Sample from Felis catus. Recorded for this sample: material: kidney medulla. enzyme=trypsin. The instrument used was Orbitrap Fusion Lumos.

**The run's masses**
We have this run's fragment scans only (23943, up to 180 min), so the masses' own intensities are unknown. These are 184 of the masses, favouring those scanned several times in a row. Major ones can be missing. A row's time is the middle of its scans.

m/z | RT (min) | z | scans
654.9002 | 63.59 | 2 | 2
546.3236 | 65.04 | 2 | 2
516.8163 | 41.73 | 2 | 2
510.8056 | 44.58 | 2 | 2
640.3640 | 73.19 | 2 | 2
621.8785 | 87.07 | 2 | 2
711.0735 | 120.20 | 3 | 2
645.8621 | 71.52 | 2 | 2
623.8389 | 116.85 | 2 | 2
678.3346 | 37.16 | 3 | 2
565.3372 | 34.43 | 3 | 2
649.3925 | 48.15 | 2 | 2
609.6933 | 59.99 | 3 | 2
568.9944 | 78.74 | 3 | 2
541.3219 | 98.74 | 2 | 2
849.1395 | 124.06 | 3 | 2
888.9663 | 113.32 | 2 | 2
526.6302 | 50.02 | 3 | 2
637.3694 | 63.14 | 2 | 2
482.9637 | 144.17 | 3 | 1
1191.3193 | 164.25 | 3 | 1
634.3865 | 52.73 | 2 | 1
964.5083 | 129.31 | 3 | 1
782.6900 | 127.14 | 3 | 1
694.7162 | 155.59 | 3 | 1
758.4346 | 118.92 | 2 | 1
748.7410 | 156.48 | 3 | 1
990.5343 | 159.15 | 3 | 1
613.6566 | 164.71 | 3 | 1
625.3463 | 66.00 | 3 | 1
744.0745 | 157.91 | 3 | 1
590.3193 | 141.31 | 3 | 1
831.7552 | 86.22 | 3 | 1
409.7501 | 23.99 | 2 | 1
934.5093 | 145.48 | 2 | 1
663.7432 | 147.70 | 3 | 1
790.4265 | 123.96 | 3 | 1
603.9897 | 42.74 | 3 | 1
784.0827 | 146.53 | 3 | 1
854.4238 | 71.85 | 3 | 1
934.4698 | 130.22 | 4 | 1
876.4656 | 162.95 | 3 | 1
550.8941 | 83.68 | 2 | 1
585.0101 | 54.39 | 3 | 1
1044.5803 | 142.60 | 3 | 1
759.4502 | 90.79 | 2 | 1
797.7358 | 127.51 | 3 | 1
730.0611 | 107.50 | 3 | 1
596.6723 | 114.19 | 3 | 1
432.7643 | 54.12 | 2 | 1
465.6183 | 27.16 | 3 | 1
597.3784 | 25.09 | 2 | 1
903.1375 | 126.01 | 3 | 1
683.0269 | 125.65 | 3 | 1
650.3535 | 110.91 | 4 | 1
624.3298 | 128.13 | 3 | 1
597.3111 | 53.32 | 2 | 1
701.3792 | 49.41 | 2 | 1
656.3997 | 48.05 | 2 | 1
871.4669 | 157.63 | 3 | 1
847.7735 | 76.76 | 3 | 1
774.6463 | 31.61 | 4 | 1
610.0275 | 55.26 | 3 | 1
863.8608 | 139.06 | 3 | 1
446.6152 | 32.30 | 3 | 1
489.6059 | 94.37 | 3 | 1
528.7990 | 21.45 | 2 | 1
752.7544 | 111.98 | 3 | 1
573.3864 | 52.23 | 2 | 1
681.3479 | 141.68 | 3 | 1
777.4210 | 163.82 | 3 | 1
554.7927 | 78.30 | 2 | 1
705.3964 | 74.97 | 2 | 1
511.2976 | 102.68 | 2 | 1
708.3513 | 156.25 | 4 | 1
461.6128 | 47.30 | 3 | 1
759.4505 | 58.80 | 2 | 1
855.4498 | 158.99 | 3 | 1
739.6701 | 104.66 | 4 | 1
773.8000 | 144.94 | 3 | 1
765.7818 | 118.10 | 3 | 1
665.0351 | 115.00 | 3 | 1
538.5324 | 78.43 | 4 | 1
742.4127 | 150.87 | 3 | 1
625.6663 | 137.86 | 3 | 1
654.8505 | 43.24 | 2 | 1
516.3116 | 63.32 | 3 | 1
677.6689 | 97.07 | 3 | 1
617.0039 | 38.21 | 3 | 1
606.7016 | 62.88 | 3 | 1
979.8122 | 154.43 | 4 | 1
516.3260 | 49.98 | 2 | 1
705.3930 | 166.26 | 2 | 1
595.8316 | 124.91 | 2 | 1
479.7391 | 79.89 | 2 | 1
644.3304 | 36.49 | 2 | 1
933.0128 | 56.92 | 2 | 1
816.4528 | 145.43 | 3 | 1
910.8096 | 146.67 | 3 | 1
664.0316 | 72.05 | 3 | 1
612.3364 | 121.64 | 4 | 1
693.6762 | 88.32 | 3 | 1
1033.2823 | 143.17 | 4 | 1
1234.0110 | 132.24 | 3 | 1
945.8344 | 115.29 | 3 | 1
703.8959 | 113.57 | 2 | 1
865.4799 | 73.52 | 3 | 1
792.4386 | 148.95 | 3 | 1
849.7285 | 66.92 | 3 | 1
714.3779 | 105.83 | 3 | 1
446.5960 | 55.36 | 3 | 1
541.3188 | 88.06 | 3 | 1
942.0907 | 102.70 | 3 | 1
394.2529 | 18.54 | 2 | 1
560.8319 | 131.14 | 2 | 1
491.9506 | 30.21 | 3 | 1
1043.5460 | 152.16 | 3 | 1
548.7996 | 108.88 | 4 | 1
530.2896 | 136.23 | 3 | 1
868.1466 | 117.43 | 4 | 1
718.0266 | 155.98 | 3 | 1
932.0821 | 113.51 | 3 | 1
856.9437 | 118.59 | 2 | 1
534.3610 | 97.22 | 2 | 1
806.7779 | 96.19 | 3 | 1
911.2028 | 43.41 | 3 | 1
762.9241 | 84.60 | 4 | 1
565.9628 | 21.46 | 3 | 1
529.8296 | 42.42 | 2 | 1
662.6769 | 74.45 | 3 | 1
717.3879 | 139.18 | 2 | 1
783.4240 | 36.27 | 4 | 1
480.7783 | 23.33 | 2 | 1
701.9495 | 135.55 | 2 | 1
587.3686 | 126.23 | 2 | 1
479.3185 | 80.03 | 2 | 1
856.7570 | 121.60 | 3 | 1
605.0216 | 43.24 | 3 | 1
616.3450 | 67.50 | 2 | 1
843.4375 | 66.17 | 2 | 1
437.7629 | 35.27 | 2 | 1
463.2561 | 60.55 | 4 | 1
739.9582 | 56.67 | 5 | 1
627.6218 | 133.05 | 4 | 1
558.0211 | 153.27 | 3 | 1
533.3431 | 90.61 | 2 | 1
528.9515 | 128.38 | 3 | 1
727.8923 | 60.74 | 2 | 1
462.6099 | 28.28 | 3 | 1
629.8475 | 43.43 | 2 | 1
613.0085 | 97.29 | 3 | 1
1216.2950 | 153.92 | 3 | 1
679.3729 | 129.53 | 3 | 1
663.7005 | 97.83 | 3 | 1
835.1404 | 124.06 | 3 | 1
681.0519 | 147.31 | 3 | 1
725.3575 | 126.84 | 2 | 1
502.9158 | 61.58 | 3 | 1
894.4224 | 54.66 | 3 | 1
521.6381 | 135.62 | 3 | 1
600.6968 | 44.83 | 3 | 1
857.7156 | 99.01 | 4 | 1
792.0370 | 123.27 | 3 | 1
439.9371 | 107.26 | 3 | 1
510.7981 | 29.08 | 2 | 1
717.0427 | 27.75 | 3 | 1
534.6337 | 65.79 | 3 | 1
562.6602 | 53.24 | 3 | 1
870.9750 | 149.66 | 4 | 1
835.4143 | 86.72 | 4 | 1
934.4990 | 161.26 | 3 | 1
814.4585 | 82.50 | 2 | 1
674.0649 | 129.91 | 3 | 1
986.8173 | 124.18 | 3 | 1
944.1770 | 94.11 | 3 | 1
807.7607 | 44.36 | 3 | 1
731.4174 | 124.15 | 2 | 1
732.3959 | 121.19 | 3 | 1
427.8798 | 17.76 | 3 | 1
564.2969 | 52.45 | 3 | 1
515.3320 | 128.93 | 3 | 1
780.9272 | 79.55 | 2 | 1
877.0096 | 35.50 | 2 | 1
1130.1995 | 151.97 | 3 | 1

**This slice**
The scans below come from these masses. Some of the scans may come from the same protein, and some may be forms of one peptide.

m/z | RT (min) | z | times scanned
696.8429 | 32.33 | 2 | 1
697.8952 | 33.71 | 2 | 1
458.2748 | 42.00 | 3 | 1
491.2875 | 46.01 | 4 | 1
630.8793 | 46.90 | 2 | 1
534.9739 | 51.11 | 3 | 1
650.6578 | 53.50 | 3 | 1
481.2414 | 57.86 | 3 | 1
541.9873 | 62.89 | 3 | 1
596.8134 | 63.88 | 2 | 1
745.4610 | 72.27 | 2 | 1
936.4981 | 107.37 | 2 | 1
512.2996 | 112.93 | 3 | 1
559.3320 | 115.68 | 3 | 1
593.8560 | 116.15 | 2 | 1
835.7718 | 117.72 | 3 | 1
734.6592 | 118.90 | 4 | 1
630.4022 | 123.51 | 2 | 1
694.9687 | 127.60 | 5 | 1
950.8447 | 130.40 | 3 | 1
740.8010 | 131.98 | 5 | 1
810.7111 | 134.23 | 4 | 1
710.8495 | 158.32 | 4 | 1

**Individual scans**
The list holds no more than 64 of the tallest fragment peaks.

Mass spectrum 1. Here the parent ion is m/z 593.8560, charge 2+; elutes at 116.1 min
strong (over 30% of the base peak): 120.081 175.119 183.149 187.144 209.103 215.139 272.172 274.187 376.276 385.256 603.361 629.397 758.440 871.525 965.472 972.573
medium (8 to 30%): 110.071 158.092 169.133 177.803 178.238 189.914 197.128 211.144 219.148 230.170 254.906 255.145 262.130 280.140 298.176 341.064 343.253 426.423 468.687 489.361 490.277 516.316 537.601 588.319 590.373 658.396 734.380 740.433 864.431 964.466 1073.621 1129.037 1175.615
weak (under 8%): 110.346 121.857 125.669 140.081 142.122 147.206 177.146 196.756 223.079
Call: unknown

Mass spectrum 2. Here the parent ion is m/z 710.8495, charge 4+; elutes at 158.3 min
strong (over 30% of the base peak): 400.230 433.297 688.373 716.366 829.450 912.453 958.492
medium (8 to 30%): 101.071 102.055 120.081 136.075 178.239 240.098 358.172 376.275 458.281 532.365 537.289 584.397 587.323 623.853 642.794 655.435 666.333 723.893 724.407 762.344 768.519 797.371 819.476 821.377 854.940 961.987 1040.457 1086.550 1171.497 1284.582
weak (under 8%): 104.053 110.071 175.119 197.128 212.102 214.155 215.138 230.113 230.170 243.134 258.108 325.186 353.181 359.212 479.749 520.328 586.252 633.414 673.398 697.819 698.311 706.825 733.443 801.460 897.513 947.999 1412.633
Call: (tmt)-EVEELEQLTQQLMQDMEHPQR (high, 99%)
Source protein: Zyxin (ZYX, A0ABI7YCF8)
Peaks accounted for:
- 101.071: immonium Q
- 102.055: immonium E
- 104.053: immonium M
- 110.071: immonium H
- 175.119: y1
- 197.128: int. LT-18
- 212.102: int. TQ-18
- 215.138: int. LT
- 230.113: int. TQ
- 230.170: whole tag
- 240.098: int. EQ-18
- 243.134: int. EL
- 258.108: int. EQ
- 358.172: int. TQQ
- 359.212: b1
- 400.230: y3
- 458.281: b2
- 537.289: y4
- 586.252: y9^2
- 587.323: b3
- 642.794: y10^2
- 666.333: y5
- 688.373: a4
- 697.819: y11-18^2
- 698.311: y11-17^2
- 706.825: y11^2
- 716.366: b4
- 762.344: y12-17^2
- 797.371: y6
- 801.460: a5
- 821.377: y13^2
- 829.450: b5
- 958.492: b6
- 1040.457: y8
- 1086.550: b7
- 1171.497: y9
- 1284.582: y10
- 1412.633: y11

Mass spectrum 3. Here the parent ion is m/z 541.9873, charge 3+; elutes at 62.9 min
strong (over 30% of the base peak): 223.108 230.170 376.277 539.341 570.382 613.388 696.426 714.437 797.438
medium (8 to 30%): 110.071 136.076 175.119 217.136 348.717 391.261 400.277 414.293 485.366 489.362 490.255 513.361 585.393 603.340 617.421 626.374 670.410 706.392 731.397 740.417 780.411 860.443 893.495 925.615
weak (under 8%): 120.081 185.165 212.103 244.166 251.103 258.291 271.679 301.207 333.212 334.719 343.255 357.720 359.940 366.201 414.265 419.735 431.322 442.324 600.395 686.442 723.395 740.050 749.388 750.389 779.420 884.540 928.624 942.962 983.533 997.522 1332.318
Call: (tmt)-ALQATIGNSYK(tmt) (high, 99%)
Source protein: Lysosome-associated membrane glycoprotein 1 (LAMP1, A0ABI8A9Y9)
Peaks accounted for:
- 136.076: immonium Y
- 223.108: int. SY-28
- 230.170: whole tag
- 251.103: int. SY
- 301.207: b1
- 376.277: y1
- 414.293: b2
- 539.341: y2
- 585.393: a4
- 613.388: b4
- 626.374: y3
- 686.442: a5
- 696.426: b5-18
- 714.437: b5
- 723.395: y4-17
- 740.417: y4
- 779.420: y5-18
- 780.411: y5-17
- 797.438: y5
- 884.540: b7
- 893.495: y6-17

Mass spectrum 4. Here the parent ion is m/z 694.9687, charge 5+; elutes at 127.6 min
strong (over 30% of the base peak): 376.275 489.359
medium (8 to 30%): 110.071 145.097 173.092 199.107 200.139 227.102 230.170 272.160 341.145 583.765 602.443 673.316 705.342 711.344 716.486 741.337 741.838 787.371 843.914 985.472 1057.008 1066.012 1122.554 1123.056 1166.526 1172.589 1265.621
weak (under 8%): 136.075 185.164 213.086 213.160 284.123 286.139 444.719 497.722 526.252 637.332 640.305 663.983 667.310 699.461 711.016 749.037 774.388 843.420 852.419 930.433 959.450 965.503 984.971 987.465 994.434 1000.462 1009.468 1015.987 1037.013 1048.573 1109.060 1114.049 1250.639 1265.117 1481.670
Call: TAVIDHHNYDISDLGQHTLIVADPENLLK(tmt) (high, 99%)
Source protein: Dolichyl-diphosphooligosaccharide--protein glycosyltransferase 48 kDa subunit (DDOST, A0ABI7ZZP4)
Peaks accounted for:
- 110.071: immonium H
- 136.075: immonium Y
- 145.097: a2
- 173.092: b2
- 185.164: int. VI-28
- 199.107: int. PE-28
- 213.086: int. DP
- 213.160: int. VI
- 227.102: int. PE
- 230.170: whole tag
- 272.160: b3
- 284.123: int. ADP
- 286.139: int. DLG
- 341.145: int. PEN
- 376.275: y1
- 444.719: b8^2
- 489.359: y2
- 526.252: b9^2
- 583.765: b10^2
- 602.443: y3
- 637.332: b6
- 640.305: b11^2
- 673.316: b18^3
- 699.461: y4-17
- 711.016: b19^3
- 711.344: b19^3+i
- 716.486: y4
- 741.337: b13^2
- 741.838: b13^2+i
- 774.388: b7
- 1000.462: b18-18^2
- 1009.468: b18^2
- 1057.008: b19-18^2
- 1066.012: b19^2
- 1114.049: b20-17^2
- 1122.554: b20^2
- 1123.056: b20^2+i
- 1166.526: b10
- 1265.117: b23^2
- 1265.621: b23^2+i
- 1481.670: b13

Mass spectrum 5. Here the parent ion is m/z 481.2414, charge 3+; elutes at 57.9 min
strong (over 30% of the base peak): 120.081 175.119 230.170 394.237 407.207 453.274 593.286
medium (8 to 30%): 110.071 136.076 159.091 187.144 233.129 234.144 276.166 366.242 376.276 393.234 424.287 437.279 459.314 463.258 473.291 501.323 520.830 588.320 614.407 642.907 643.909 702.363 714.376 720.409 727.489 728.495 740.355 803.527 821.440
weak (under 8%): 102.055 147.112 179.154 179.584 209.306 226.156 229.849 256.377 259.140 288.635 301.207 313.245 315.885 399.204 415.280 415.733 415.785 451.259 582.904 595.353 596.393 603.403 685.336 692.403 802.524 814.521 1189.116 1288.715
Call: DK(tmt)DNFWMTR (high, 99%)
Source protein: Actin-related protein 2 (CORO2B, A0ABI7XAD3)
Peaks accounted for:
- 120.081: immonium F
- 159.091: immonium W
- 175.119: y1
- 230.170: whole tag
- 259.140: y2-17
- 276.166: y2
- 288.635: y4-17^2
- 407.207: y3
- 473.291: b2
- 588.320: b3
- 593.286: y4
- 685.336: b4-17
- 702.363: b4
- 740.355: y5

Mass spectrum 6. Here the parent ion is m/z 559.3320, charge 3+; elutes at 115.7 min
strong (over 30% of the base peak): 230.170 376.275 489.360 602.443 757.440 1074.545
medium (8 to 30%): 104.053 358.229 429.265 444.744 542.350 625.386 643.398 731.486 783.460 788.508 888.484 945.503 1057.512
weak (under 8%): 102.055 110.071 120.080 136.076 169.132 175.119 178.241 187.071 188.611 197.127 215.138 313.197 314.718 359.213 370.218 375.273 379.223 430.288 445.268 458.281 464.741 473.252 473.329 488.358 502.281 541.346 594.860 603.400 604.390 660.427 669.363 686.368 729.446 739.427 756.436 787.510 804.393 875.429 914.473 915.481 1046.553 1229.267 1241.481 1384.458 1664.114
Call: (tmt)-QALTNMGEILK(tmt) (high, 99%)
Source protein: 2-iminobutanoate/2-iminopropanoate deaminase (A0ABI7YKF6)
Peaks accounted for:
- 102.055: immonium E
- 104.053: immonium M
- 187.071: int. GE
- 197.127: int. LT-18
- 215.138: int. LT
- 230.170: whole tag
- 358.229: b1
- 376.275: y1
- 429.265: b2
- 489.360: y2
- 542.350: b3
- 602.443: y3
- 625.386: b4-18
- 643.398: b4
- 729.446: a5
- 731.486: y4
- 739.427: b5-18
- 757.440: b5
- 788.508: y5
- 888.484: b6
- 945.503: b7
- 1046.553: a8
- 1057.512: b8-17
- 1074.545: b8

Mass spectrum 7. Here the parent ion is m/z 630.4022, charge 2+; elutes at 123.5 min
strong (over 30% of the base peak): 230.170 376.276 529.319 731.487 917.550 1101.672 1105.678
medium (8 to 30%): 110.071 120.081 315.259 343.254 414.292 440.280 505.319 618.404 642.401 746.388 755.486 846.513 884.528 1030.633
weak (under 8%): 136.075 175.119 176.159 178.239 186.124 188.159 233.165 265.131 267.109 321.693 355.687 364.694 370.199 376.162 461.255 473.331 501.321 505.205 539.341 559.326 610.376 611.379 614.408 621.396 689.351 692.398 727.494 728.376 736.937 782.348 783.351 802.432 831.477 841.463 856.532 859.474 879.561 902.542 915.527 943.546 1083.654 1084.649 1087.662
Call: (tmt)-LADLLEK(tmt) (high, 98%)
Source protein: Aldehyde dehydrogenase domain-containing protein (ALDH8A1, A0ABI7X8L8)
Peaks accounted for:
- 230.170: whole tag
- 315.259: a1
- 343.254: b1
- 376.276: y1
- 414.292: b2
- 501.321: a3
- 505.319: y2
- 529.319: b3
- 614.408: a4
- 618.404: y3
- 621.396: precursor-18^2
- 642.401: b4
- 727.494: a5
- 731.487: y4
- 755.486: b5
- 846.513: y5
- 856.532: a6
- 884.528: b6
- 917.550: y6

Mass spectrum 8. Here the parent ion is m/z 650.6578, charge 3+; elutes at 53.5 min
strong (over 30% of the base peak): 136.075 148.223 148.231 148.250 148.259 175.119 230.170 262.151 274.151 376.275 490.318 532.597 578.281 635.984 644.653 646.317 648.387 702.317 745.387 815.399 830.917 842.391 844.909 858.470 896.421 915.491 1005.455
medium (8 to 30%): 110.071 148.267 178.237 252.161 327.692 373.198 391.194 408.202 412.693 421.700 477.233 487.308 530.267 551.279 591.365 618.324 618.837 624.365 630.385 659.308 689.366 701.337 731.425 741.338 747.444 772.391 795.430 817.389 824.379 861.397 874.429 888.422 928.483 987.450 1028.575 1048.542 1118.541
Call: (tmt)-SC(cam)TYTYLLGDRESR (high, 99%)
Source protein: Metallo-beta-lactamase domain-containing protein (ETHE1, A0ABI7Z1N7)
Peaks accounted for:
- 136.075: immonium Y
- 175.119: y1
- 230.170: whole tag
- 262.151: y2
- 274.151: y4^2
- 391.194: y3
- 408.202: y7-17^2
- 477.233: b2
- 530.267: y4-17
- 578.281: b3
- 644.653: precursor-18^3
- 701.337: y6-18
- 702.317: y6-17
- 741.338: b4
- 815.399: y7-17
- 817.389: y13^2
- 824.379: b5-18
- 842.391: b5
- 844.909: b12^2
- 888.422: b13^2
- 928.483: y8-17
- 987.450: b6-18
- 1005.455: b6
- 1118.541: b7
Probably co-isolated: (tmt)-AGQC(cam)VIGLQM(ox)GTNK(tmt), charge 3, m/z 651.02; its peaks: y1 376.275, y2 490.318, y3 591.365, b4 646.317, y4 648.387, b5 745.387, b6 858.470, b7 915.491, b8 1028.575

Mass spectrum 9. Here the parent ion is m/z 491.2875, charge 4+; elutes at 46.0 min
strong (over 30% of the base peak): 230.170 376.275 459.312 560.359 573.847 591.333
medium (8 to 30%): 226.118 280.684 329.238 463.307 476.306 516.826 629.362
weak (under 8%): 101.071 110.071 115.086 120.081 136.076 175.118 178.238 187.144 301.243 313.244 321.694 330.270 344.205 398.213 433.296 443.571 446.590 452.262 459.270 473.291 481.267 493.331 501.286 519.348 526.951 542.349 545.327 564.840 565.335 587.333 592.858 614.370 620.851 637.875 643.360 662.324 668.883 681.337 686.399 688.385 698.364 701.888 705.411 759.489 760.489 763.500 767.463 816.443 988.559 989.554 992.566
Call: (tmt)-VFDPQNDK(tmt)PSK(tmt) (high, 99%)
Source protein: Actin-related protein 2/3 complex subunit 3 (ARPC3, A0ABI8ADX7)
Peaks accounted for:
- 101.071: immonium Q
- 120.081: immonium F
- 226.118: int. PQ
- 230.170: whole tag
- 280.684: y3^2
- 301.243: a1
- 329.238: b1
- 376.275: y1
- 459.312: y4^2
- 463.307: y2
- 473.291: int. DK(tmt)
- 476.306: b2
- 516.826: y5^2
- 542.349: y3-18
- 560.359: y3
- 564.840: y6-18^2
- 565.335: y6-17^2
- 573.847: y6^2
- 587.333: int. NDK(tmt)
- 591.333: b3
- 629.362: y7-17^2
- 637.875: y7^2
- 686.399: y8^2
- 688.385: b4
- 701.888: b8^2
- 816.443: b5

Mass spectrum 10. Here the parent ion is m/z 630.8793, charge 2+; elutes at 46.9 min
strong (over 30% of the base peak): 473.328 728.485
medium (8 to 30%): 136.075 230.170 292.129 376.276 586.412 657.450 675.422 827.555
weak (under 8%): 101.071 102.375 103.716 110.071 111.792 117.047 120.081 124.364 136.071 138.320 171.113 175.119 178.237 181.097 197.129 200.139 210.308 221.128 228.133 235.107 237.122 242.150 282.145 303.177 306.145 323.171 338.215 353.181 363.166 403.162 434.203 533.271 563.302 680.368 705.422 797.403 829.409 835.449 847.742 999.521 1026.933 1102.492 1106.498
Call: AAYQVAALPK(tmt) (high, 99%)
Source protein: 2-iminobutanoate/2-iminopropanoate deaminase (A0ABI7YKF6)
Peaks accounted for:
- 101.071: immonium Q
- 136.075: immonium Y
- 171.113: int. VA
- 200.139: int. QV-28
- 228.133: int. QV
- 230.170: whole tag
- 235.107: int. AY
- 242.150: int. VAA
- 292.129: int. YQ
- 306.145: b3
- 363.166: int. AYQ
- 376.276: y1
- 434.203: b4
- 473.328: y2
- 533.271: b5
- 586.412: y3
- 657.450: y4
- 728.485: y5
- 827.555: y6

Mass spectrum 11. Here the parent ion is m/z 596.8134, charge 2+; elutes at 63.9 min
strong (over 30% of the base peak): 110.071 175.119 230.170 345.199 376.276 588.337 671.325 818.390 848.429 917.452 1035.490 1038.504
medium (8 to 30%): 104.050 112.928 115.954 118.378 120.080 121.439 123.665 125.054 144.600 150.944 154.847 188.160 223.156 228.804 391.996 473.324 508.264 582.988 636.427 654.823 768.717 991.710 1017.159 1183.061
Call: (tmt)-DYYFVTR (high, 98%)
Source protein: guanylate kinase (GUK1, A0ABI7ZRL9)
Peaks accounted for:
- 120.080: immonium F
- 175.119: y1
- 230.170: whole tag
- 345.199: b1
- 508.264: b2
- 671.325: b3
- 818.390: b4
- 848.429: y6
- 917.452: b5

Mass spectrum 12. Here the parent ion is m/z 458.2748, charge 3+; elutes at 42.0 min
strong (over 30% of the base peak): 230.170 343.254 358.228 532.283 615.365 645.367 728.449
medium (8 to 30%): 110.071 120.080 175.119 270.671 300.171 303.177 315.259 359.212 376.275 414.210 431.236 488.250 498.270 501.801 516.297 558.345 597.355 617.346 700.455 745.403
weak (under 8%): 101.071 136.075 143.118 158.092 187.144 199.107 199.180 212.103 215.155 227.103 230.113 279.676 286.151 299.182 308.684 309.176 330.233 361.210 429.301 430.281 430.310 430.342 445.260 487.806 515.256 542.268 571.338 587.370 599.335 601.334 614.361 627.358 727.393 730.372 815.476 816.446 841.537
Call: (tmt)-QVTGIITQGAR (high, 99%)
Source protein: Milk fat globule EGF and factor V/VIII domain containing (MFGE8, A0ABI7YUF9)
Peaks accounted for:
- 101.071: immonium Q
- 158.092: y1-17
- 175.119: y1
- 212.103: int. TQ-18
- 230.113: int. TQ
- 230.170: whole tag
- 286.151: y3-17
- 303.177: y3
- 330.233: a1
- 358.228: b1
- 414.210: y4-17
- 429.301: a2
- 431.236: y4
- 515.256: y5-17
- 532.283: y5
- 558.345: b3
- 587.370: a4
- 597.355: b4-18
- 615.365: b4
- 627.358: y6-18
- 645.367: y6
- 700.455: a5
- 728.449: b5
- 815.476: y8
- 841.537: b6

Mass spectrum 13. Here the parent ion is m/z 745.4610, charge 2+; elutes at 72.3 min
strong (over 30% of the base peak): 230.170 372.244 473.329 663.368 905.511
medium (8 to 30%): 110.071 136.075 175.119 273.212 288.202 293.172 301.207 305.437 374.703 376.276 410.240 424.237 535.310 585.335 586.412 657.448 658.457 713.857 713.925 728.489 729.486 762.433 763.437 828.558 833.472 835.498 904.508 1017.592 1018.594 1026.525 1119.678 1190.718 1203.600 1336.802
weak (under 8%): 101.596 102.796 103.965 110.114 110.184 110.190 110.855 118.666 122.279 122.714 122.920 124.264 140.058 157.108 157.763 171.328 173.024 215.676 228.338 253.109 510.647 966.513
Compared with scan 10, this peptide measures about 229.16 Da heavier. Recurring here: scan 10's y1, y2, y3, y4 and y5. Moved by the same mass: that scan's b3 to 535.310, b4 to 663.368, b5 to 762.433.
Call: (tmt)-AAYQVAALPK(tmt) (high, 99%)
Source protein: 2-iminobutanoate/2-iminopropanoate deaminase (A0ABI7YKF6)
Peaks accounted for:
- 136.075: immonium Y
- 230.170: whole tag
- 273.212: a1
- 301.207: b1
- 372.244: b2
- 376.276: y1
- 473.329: y2
- 535.310: b3
- 586.412: y3
- 657.448: y4
- 663.368: b4
- 728.489: y5
- 762.433: b5
- 833.472: b6
- 904.508: b7
- 1017.592: b8
- 1018.594: b8+i

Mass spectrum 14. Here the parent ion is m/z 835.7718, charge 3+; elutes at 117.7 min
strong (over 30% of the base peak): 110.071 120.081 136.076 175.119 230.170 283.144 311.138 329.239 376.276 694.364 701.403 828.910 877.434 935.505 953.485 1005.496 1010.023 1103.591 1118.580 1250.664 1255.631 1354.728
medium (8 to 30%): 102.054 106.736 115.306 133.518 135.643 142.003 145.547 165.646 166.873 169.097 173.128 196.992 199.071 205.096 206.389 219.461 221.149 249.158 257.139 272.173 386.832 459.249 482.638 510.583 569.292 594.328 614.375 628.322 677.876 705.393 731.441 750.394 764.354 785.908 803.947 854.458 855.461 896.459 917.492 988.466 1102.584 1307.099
Call: (tmt)-VVGESFSPAFHLQLQESTGSR (high, 99%)
Source protein: Serine palmitoyltransferase 1 (SPTLC1, A0ABI7WX93)
Peaks accounted for:
- 102.054: immonium E
- 110.071: immonium H
- 120.081: immonium F
- 169.097: int. PA
- 175.119: y1
- 230.170: whole tag
- 329.239: b1
- 614.375: b4
- 628.322: y11^2
- 694.364: b11^2
- 701.403: b5
- 764.354: y7
- 785.908: y14^2
- 877.434: y8
- 917.492: b7-18
- 935.505: b7
- 988.466: y9-17
- 1005.496: y9
- 1103.591: b9
- 1118.580: y10
- 1250.664: b10
- 1255.631: y11

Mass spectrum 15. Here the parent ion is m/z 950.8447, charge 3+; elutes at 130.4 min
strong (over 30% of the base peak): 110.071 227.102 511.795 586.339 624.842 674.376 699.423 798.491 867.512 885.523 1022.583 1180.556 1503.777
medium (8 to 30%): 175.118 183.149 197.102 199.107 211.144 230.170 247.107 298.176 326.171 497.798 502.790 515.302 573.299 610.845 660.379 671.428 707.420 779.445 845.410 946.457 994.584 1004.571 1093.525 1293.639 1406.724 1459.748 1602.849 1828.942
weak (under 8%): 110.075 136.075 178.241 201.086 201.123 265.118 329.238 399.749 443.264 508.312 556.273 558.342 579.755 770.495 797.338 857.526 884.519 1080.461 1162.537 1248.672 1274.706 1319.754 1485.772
Call: (tmt)-VGEALVSHPEVPLISFTGSQPTAER (high, 99%)
Source protein: Aldehyde dehydrogenase domain-containing protein (ALDH8A1, A0ABI7X8L8)
Peaks accounted for:
- 110.071: immonium H
- 175.118: y1
- 183.149: int. PL-28
- 199.107: int. PT
- 201.086: int. EA
- 201.123: int. IS
- 211.144: int. PL
- 227.102: int. PE
- 230.170: whole tag
- 326.171: int. PEV
- 329.238: b1
- 502.790: b8-18^2
- 511.795: b8^2
- 515.302: b3
- 556.273: y5-17
- 558.342: a4
- 573.299: y5
- 586.339: b4
- 624.842: b10^2
- 671.428: a5
- 674.376: b11^2
- 699.423: b5
- 770.495: a6
- 779.445: b13^2
- 798.491: b6
- 845.410: y8
- 857.526: a7
- 867.512: b7-18
- 885.523: b7
- 946.457: y9
- 994.584: a8
- 1004.571: b8-18
- 1022.583: b8
- 1093.525: y10
- 1162.537: y11-18
- 1180.556: y11
- 1248.672: b10
- 1293.639: y12
- 1406.724: y13
- 1485.772: y14-18
- 1503.777: y14
- 1602.849: y15
- 1828.942: y17

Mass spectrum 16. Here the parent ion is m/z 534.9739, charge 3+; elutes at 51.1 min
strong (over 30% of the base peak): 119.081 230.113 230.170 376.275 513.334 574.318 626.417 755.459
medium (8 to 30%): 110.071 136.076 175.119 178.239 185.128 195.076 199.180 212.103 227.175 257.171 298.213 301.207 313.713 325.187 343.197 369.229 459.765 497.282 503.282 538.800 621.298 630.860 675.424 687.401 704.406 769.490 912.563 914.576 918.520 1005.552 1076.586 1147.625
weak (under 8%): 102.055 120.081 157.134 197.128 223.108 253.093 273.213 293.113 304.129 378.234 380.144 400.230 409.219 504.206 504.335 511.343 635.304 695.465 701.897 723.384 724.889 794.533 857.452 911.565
Call: not identified

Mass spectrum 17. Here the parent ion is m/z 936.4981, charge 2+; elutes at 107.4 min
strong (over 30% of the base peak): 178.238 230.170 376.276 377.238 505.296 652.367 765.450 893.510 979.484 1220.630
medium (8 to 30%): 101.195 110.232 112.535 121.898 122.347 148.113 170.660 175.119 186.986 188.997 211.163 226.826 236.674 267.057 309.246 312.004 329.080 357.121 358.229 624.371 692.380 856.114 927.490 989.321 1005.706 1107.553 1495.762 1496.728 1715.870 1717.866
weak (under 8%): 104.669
Call: (tmt)-FQFIQSAEGSGDK(tmt) (high, 99%)
Source protein: Milk fat globule EGF and factor V/VIII domain containing (MFGE8, A0ABI7YUF9)
Peaks accounted for:
- 230.170: whole tag
- 376.276: y1
- 377.238: b1
- 505.296: b2
- 624.371: a3
- 652.367: b3
- 692.380: y5
- 765.450: b4
- 893.510: b5
- 927.490: precursor-18^2
- 979.484: y8
- 1107.553: y9
- 1220.630: y10
- 1495.762: y12
- 1496.728: b12

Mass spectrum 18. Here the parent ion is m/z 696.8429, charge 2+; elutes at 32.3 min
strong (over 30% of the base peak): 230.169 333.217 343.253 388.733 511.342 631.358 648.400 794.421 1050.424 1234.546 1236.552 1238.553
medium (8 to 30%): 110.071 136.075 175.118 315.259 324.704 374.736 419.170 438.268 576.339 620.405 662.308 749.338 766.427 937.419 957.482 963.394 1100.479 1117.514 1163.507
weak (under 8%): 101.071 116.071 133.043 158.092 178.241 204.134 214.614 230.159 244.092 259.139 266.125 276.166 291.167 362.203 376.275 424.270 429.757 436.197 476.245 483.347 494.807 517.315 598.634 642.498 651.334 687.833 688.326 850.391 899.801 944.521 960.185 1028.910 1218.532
Call: (tmt)-LSSNYYC(cam)TR (high, 99%)
Source protein: NADH dehydrogenase [ubiquinone] 1 alpha subcomplex subunit 7 (A0ABI8ASG2)
Peaks accounted for:
- 133.043: immonium C(cam)
- 136.075: immonium Y
- 158.092: y1-17
- 175.118: y1
- 230.169: whole tag
- 259.139: y2-17
- 276.166: y2
- 315.259: a1
- 343.253: b1
- 419.170: y3-17
- 436.197: y3
- 517.315: b3
- 631.358: b4
- 687.833: precursor-18^2
- 688.326: precursor-17^2
- 766.427: a5
- 794.421: b5
- 957.482: b6
- 963.394: y7
- 1050.424: y8
- 1100.479: b7-17
- 1117.514: b7

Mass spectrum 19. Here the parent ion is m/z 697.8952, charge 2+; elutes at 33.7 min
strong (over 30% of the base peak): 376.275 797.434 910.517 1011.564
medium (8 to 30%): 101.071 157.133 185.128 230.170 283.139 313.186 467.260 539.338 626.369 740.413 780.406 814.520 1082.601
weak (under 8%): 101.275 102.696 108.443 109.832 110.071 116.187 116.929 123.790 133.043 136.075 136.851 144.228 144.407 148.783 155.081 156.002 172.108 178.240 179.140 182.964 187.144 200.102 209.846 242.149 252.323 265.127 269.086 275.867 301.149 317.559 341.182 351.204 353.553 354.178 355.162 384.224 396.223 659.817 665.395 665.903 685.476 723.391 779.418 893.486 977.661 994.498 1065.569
Relative to scan 3, the neutral mass is about 229.16 Da lighter. The peaks in common include scan 3's y1, y2, y3, y4 and y5. Shifted by that mass: scan 3's b2 to 185.128, b4 to 384.224.
Call: ALQATIGNSYK(tmt) (high, 99%)
Source protein: Lysosome-associated membrane glycoprotein 1 (LAMP1, A0ABI8A9Y9)
Peaks accounted for:
- 101.071: immonium Q
- 136.075: immonium Y
- 157.133: a2
- 172.108: int. QA-28
- 185.128: b2
- 200.102: int. QA
- 230.170: whole tag
- 242.149: int. LQ
- 283.139: int. QAT-18
- 301.149: int. QAT
- 313.186: b3
- 376.275: y1
- 384.224: b4
- 467.260: b5-18
- 539.338: y2
- 626.369: y3
- 723.391: y4-17
- 740.413: y4
- 779.418: y5-18
- 780.406: y5-17
- 797.434: y5
- 893.486: y6-17
- 910.517: y6
- 1011.564: y7
- 1065.569: y8-17
- 1082.601: y8

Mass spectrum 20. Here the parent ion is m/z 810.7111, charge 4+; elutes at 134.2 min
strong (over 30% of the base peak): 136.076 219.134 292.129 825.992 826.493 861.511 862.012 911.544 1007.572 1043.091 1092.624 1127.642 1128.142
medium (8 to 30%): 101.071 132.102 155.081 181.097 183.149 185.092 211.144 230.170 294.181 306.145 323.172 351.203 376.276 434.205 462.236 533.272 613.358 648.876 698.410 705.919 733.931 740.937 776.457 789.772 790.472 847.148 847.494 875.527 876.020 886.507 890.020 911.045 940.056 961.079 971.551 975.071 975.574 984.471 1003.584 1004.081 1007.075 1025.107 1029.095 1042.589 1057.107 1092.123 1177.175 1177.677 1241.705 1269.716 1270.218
Relative to scan 10, the neutral mass is about 1979.07 Da heavier. Recurring here: scan 10's b3, b4 and b5.
Call: AAYQVAALPK(tmt)GSRVEIEAVAVQGPLTTASL (fairly high, 90%)
Source protein: 2-iminobutanoate/2-iminopropanoate deaminase (A0ABI7YKF6)
Peaks accounted for:
- 101.071: immonium Q
- 132.102: y1
- 136.076: immonium Y
- 219.134: y2
- 230.170: whole tag
- 306.145: b3
- 434.205: b4
- 462.236: int. AYQV
- 533.272: b5
- 613.358: b10-17^2
- 1007.075: b17^2
- 1007.572: b17^2+i
- 1042.589: b18^2
- 1092.123: b19^2
- 1092.624: b19^2+i
- 1127.642: b20^2
- 1128.142: b20^2+i
- 1177.175: b21^2
- 1177.677: b21^2+i
- 1269.716: b23^2
- 1270.218: b23^2+i

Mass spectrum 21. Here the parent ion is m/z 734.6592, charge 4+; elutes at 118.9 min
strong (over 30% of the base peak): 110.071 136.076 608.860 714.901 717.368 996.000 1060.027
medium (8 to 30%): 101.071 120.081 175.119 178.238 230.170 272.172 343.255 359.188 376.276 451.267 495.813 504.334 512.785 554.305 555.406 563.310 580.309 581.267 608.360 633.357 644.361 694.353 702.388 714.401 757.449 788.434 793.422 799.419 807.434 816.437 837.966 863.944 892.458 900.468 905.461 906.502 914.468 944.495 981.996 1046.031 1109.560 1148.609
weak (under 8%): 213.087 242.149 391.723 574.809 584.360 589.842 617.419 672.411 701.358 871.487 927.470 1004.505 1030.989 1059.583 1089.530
Call: IDTHNIIVNQLVFPDPEK(tmt)PC(cam)K(tmt) (high, 99%)
Source protein: ArsA/GET3 Anion-transporting ATPase-like domain-containing protein (GET3, A0ABI8AKK6)
Peaks accounted for:
- 101.071: immonium Q
- 110.071: immonium H
- 120.081: immonium F
- 230.170: whole tag
- 376.276: y1
- 495.813: y4^2
- 574.809: b10^2
- 581.267: b5
- 584.360: int. PEK(tmt)
- 608.860: y6^2
- 633.357: y3
- 694.353: b6
- 714.901: y8^2
- 788.434: y9^2
- 807.434: b7
- 837.966: y10^2
- 900.468: b16-17^2
- 906.502: b8
- 1148.609: b10

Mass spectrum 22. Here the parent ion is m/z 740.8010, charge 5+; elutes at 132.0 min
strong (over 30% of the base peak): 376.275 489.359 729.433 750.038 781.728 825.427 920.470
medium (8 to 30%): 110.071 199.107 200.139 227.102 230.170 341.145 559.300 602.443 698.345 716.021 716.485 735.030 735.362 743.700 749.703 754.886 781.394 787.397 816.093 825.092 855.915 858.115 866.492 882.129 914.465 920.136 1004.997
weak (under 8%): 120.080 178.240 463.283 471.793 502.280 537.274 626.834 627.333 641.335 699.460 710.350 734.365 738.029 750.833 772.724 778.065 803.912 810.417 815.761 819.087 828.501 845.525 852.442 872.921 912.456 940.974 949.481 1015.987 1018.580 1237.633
Relative to scan 4, the neutral mass is about 229.16 Da heavier. Shared peaks include scan 4's y1, y2, y3 and y4. Shifted by that mass, divided by the ion's charge: scan 4's b6 to 866.492, b8^2 to 559.300, b10^2 to 698.345, b11^2 to 754.886, b13^2 to 855.915.
Call: (tmt)-TAVIDHHNYDISDLGQHTLIVADPENLLK(tmt) (high, 99%)
Source protein: Dolichyl-diphosphooligosaccharide--protein glycosyltransferase 48 kDa subunit (DDOST, A0ABI7ZZP4)
Peaks accounted for:
- 110.071: immonium H
- 199.107: int. PE-28
- 227.102: int. PE
- 230.170: whole tag
- 341.145: int. PEN
- 376.275: y1
- 463.283: y6-17^2
- 471.793: y6^2
- 489.359: y2
- 502.280: b7^2
- 559.300: b8^2
- 602.443: y3
- 698.345: b10^2
- 699.460: y4-17
- 716.021: b17^3
- 716.485: y4
- 729.433: b5
- 749.703: b18^3
- 750.038: b18^3+i
- 754.886: b11^2
- 787.397: b19^3
- 825.092: b20^3
- 825.427: b20^3+i
- 828.501: y5-17
- 845.525: y5
- 855.915: b13^2
- 858.115: b21^3
- 866.492: b6
- 912.456: b14^2
- 920.136: b23^3
- 920.470: b23^3+i
- 940.974: b15^2
- 1004.997: b16^2

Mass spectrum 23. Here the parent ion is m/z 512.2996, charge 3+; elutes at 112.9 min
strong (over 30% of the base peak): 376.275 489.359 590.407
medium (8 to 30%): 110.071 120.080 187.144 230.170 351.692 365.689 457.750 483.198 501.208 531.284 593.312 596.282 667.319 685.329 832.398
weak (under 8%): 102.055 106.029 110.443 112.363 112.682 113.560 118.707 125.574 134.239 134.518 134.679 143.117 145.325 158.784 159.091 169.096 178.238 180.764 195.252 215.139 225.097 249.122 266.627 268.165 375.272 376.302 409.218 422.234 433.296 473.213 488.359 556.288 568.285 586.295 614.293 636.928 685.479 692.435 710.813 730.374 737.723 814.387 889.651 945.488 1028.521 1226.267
Call: EFSHIAFLTIK(tmt) (high, 99%)
Source protein: Carboxypeptidase (CTSA, A0ABI8A238)
Peaks accounted for:
- 102.055: a1
- 110.071: immonium H
- 120.080: immonium F
- 187.144: int. LT-28
- 215.139: int. LT
- 225.097: int. SH
- 230.170: whole tag
- 249.122: a2
- 376.275: y1
- 409.218: int. SHIA
- 473.213: a4
- 483.198: b4-18
- 489.359: y2
- 501.208: b4
- 586.295: a5
- 590.407: y3
- 596.282: b5-18
- 614.293: b5
- 667.319: b6-18
- 685.329: b6
- 685.479: y4-18
- 814.387: b7-18
- 832.398: b7
- 945.488: b8
- 1028.521: b9-18

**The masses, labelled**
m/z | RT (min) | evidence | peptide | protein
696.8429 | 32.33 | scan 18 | (tmt)-LSSNYYC(cam)TR | NADH dehydrogenase [ubiquinone] 1 alpha subcomplex subunit 7 (A0ABI8ASG2)
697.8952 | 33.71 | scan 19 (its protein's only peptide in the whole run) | ALQATIGNSYK(tmt) | LAMP1 (rests on one peptide)
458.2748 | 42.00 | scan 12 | (tmt)-QVTGIITQGAR | MFGE8
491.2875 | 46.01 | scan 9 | (tmt)-VFDPQNDK(tmt)PSK(tmt) | ARPC3
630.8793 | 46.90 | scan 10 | AAYQVAALPK(tmt) | 2-iminobutanoate/2-iminopropanoate deaminase (A0ABI7YKF6)
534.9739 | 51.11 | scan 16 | not assigned | -
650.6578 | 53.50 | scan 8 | (tmt)-SC(cam)TYTYLLGDRESR | ETHE1
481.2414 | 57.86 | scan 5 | DK(tmt)DNFWMTR | CORO2B
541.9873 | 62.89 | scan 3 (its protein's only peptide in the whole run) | (tmt)-ALQATIGNSYK(tmt) | LAMP1 (rests on one peptide)
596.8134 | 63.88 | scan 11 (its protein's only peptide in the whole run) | (tmt)-DYYFVTR | GUK1 (rests on one peptide)
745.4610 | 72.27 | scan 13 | (tmt)-AAYQVAALPK(tmt) | 2-iminobutanoate/2-iminopropanoate deaminase (A0ABI7YKF6)
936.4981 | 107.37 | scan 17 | (tmt)-FQFIQSAEGSGDK(tmt) | MFGE8
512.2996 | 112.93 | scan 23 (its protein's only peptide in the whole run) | EFSHIAFLTIK(tmt) | CTSA (rests on one peptide)
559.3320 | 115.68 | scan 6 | (tmt)-QALTNMGEILK(tmt) | 2-iminobutanoate/2-iminopropanoate deaminase (A0ABI7YKF6)
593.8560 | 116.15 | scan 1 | not assigned | -
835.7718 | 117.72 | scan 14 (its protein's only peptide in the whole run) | (tmt)-VVGESFSPAFHLQLQESTGSR | SPTLC1 (rests on one peptide)
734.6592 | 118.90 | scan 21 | IDTHNIIVNQLVFPDPEK(tmt)PC(cam)K(tmt) | GET3
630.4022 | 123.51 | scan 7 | (tmt)-LADLLEK(tmt) | ALDH8A1
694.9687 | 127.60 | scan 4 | TAVIDHHNYDISDLGQHTLIVADPENLLK(tmt) | DDOST
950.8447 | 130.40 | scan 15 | (tmt)-VGEALVSHPEVPLISFTGSQPTAER | ALDH8A1
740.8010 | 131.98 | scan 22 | (tmt)-TAVIDHHNYDISDLGQHTLIVADPENLLK(tmt) | DDOST
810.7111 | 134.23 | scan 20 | AAYQVAALPK(tmt)GSRVEIEAVAVQGPLTTASL | 2-iminobutanoate/2-iminopropanoate deaminase (A0ABI7YKF6)
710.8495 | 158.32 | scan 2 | (tmt)-EVEELEQLTQQLMQDMEHPQR | ZYX

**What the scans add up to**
- Scans 6, 10, 13 and 20: 3 peptides of 2-iminobutanoate/2-iminopropanoate deaminase (A0ABI7YKF6). These scans cover residues 221-231 and 272-301 of its 301 residues.
- Scans 7 and 15: 2 peptides of Aldehyde dehydrogenase domain-containing protein (ALDH8A1, A0ABI7X8L8). These scans cover residues 107-113 and 245-269 of its 518 residues.
- Scans 12 and 17: 2 peptides of Milk fat globule EGF and factor V/VIII domain containing (MFGE8, A0ABI7YUF9). These scans cover residues 203-215 and 333-343 of its 422 residues.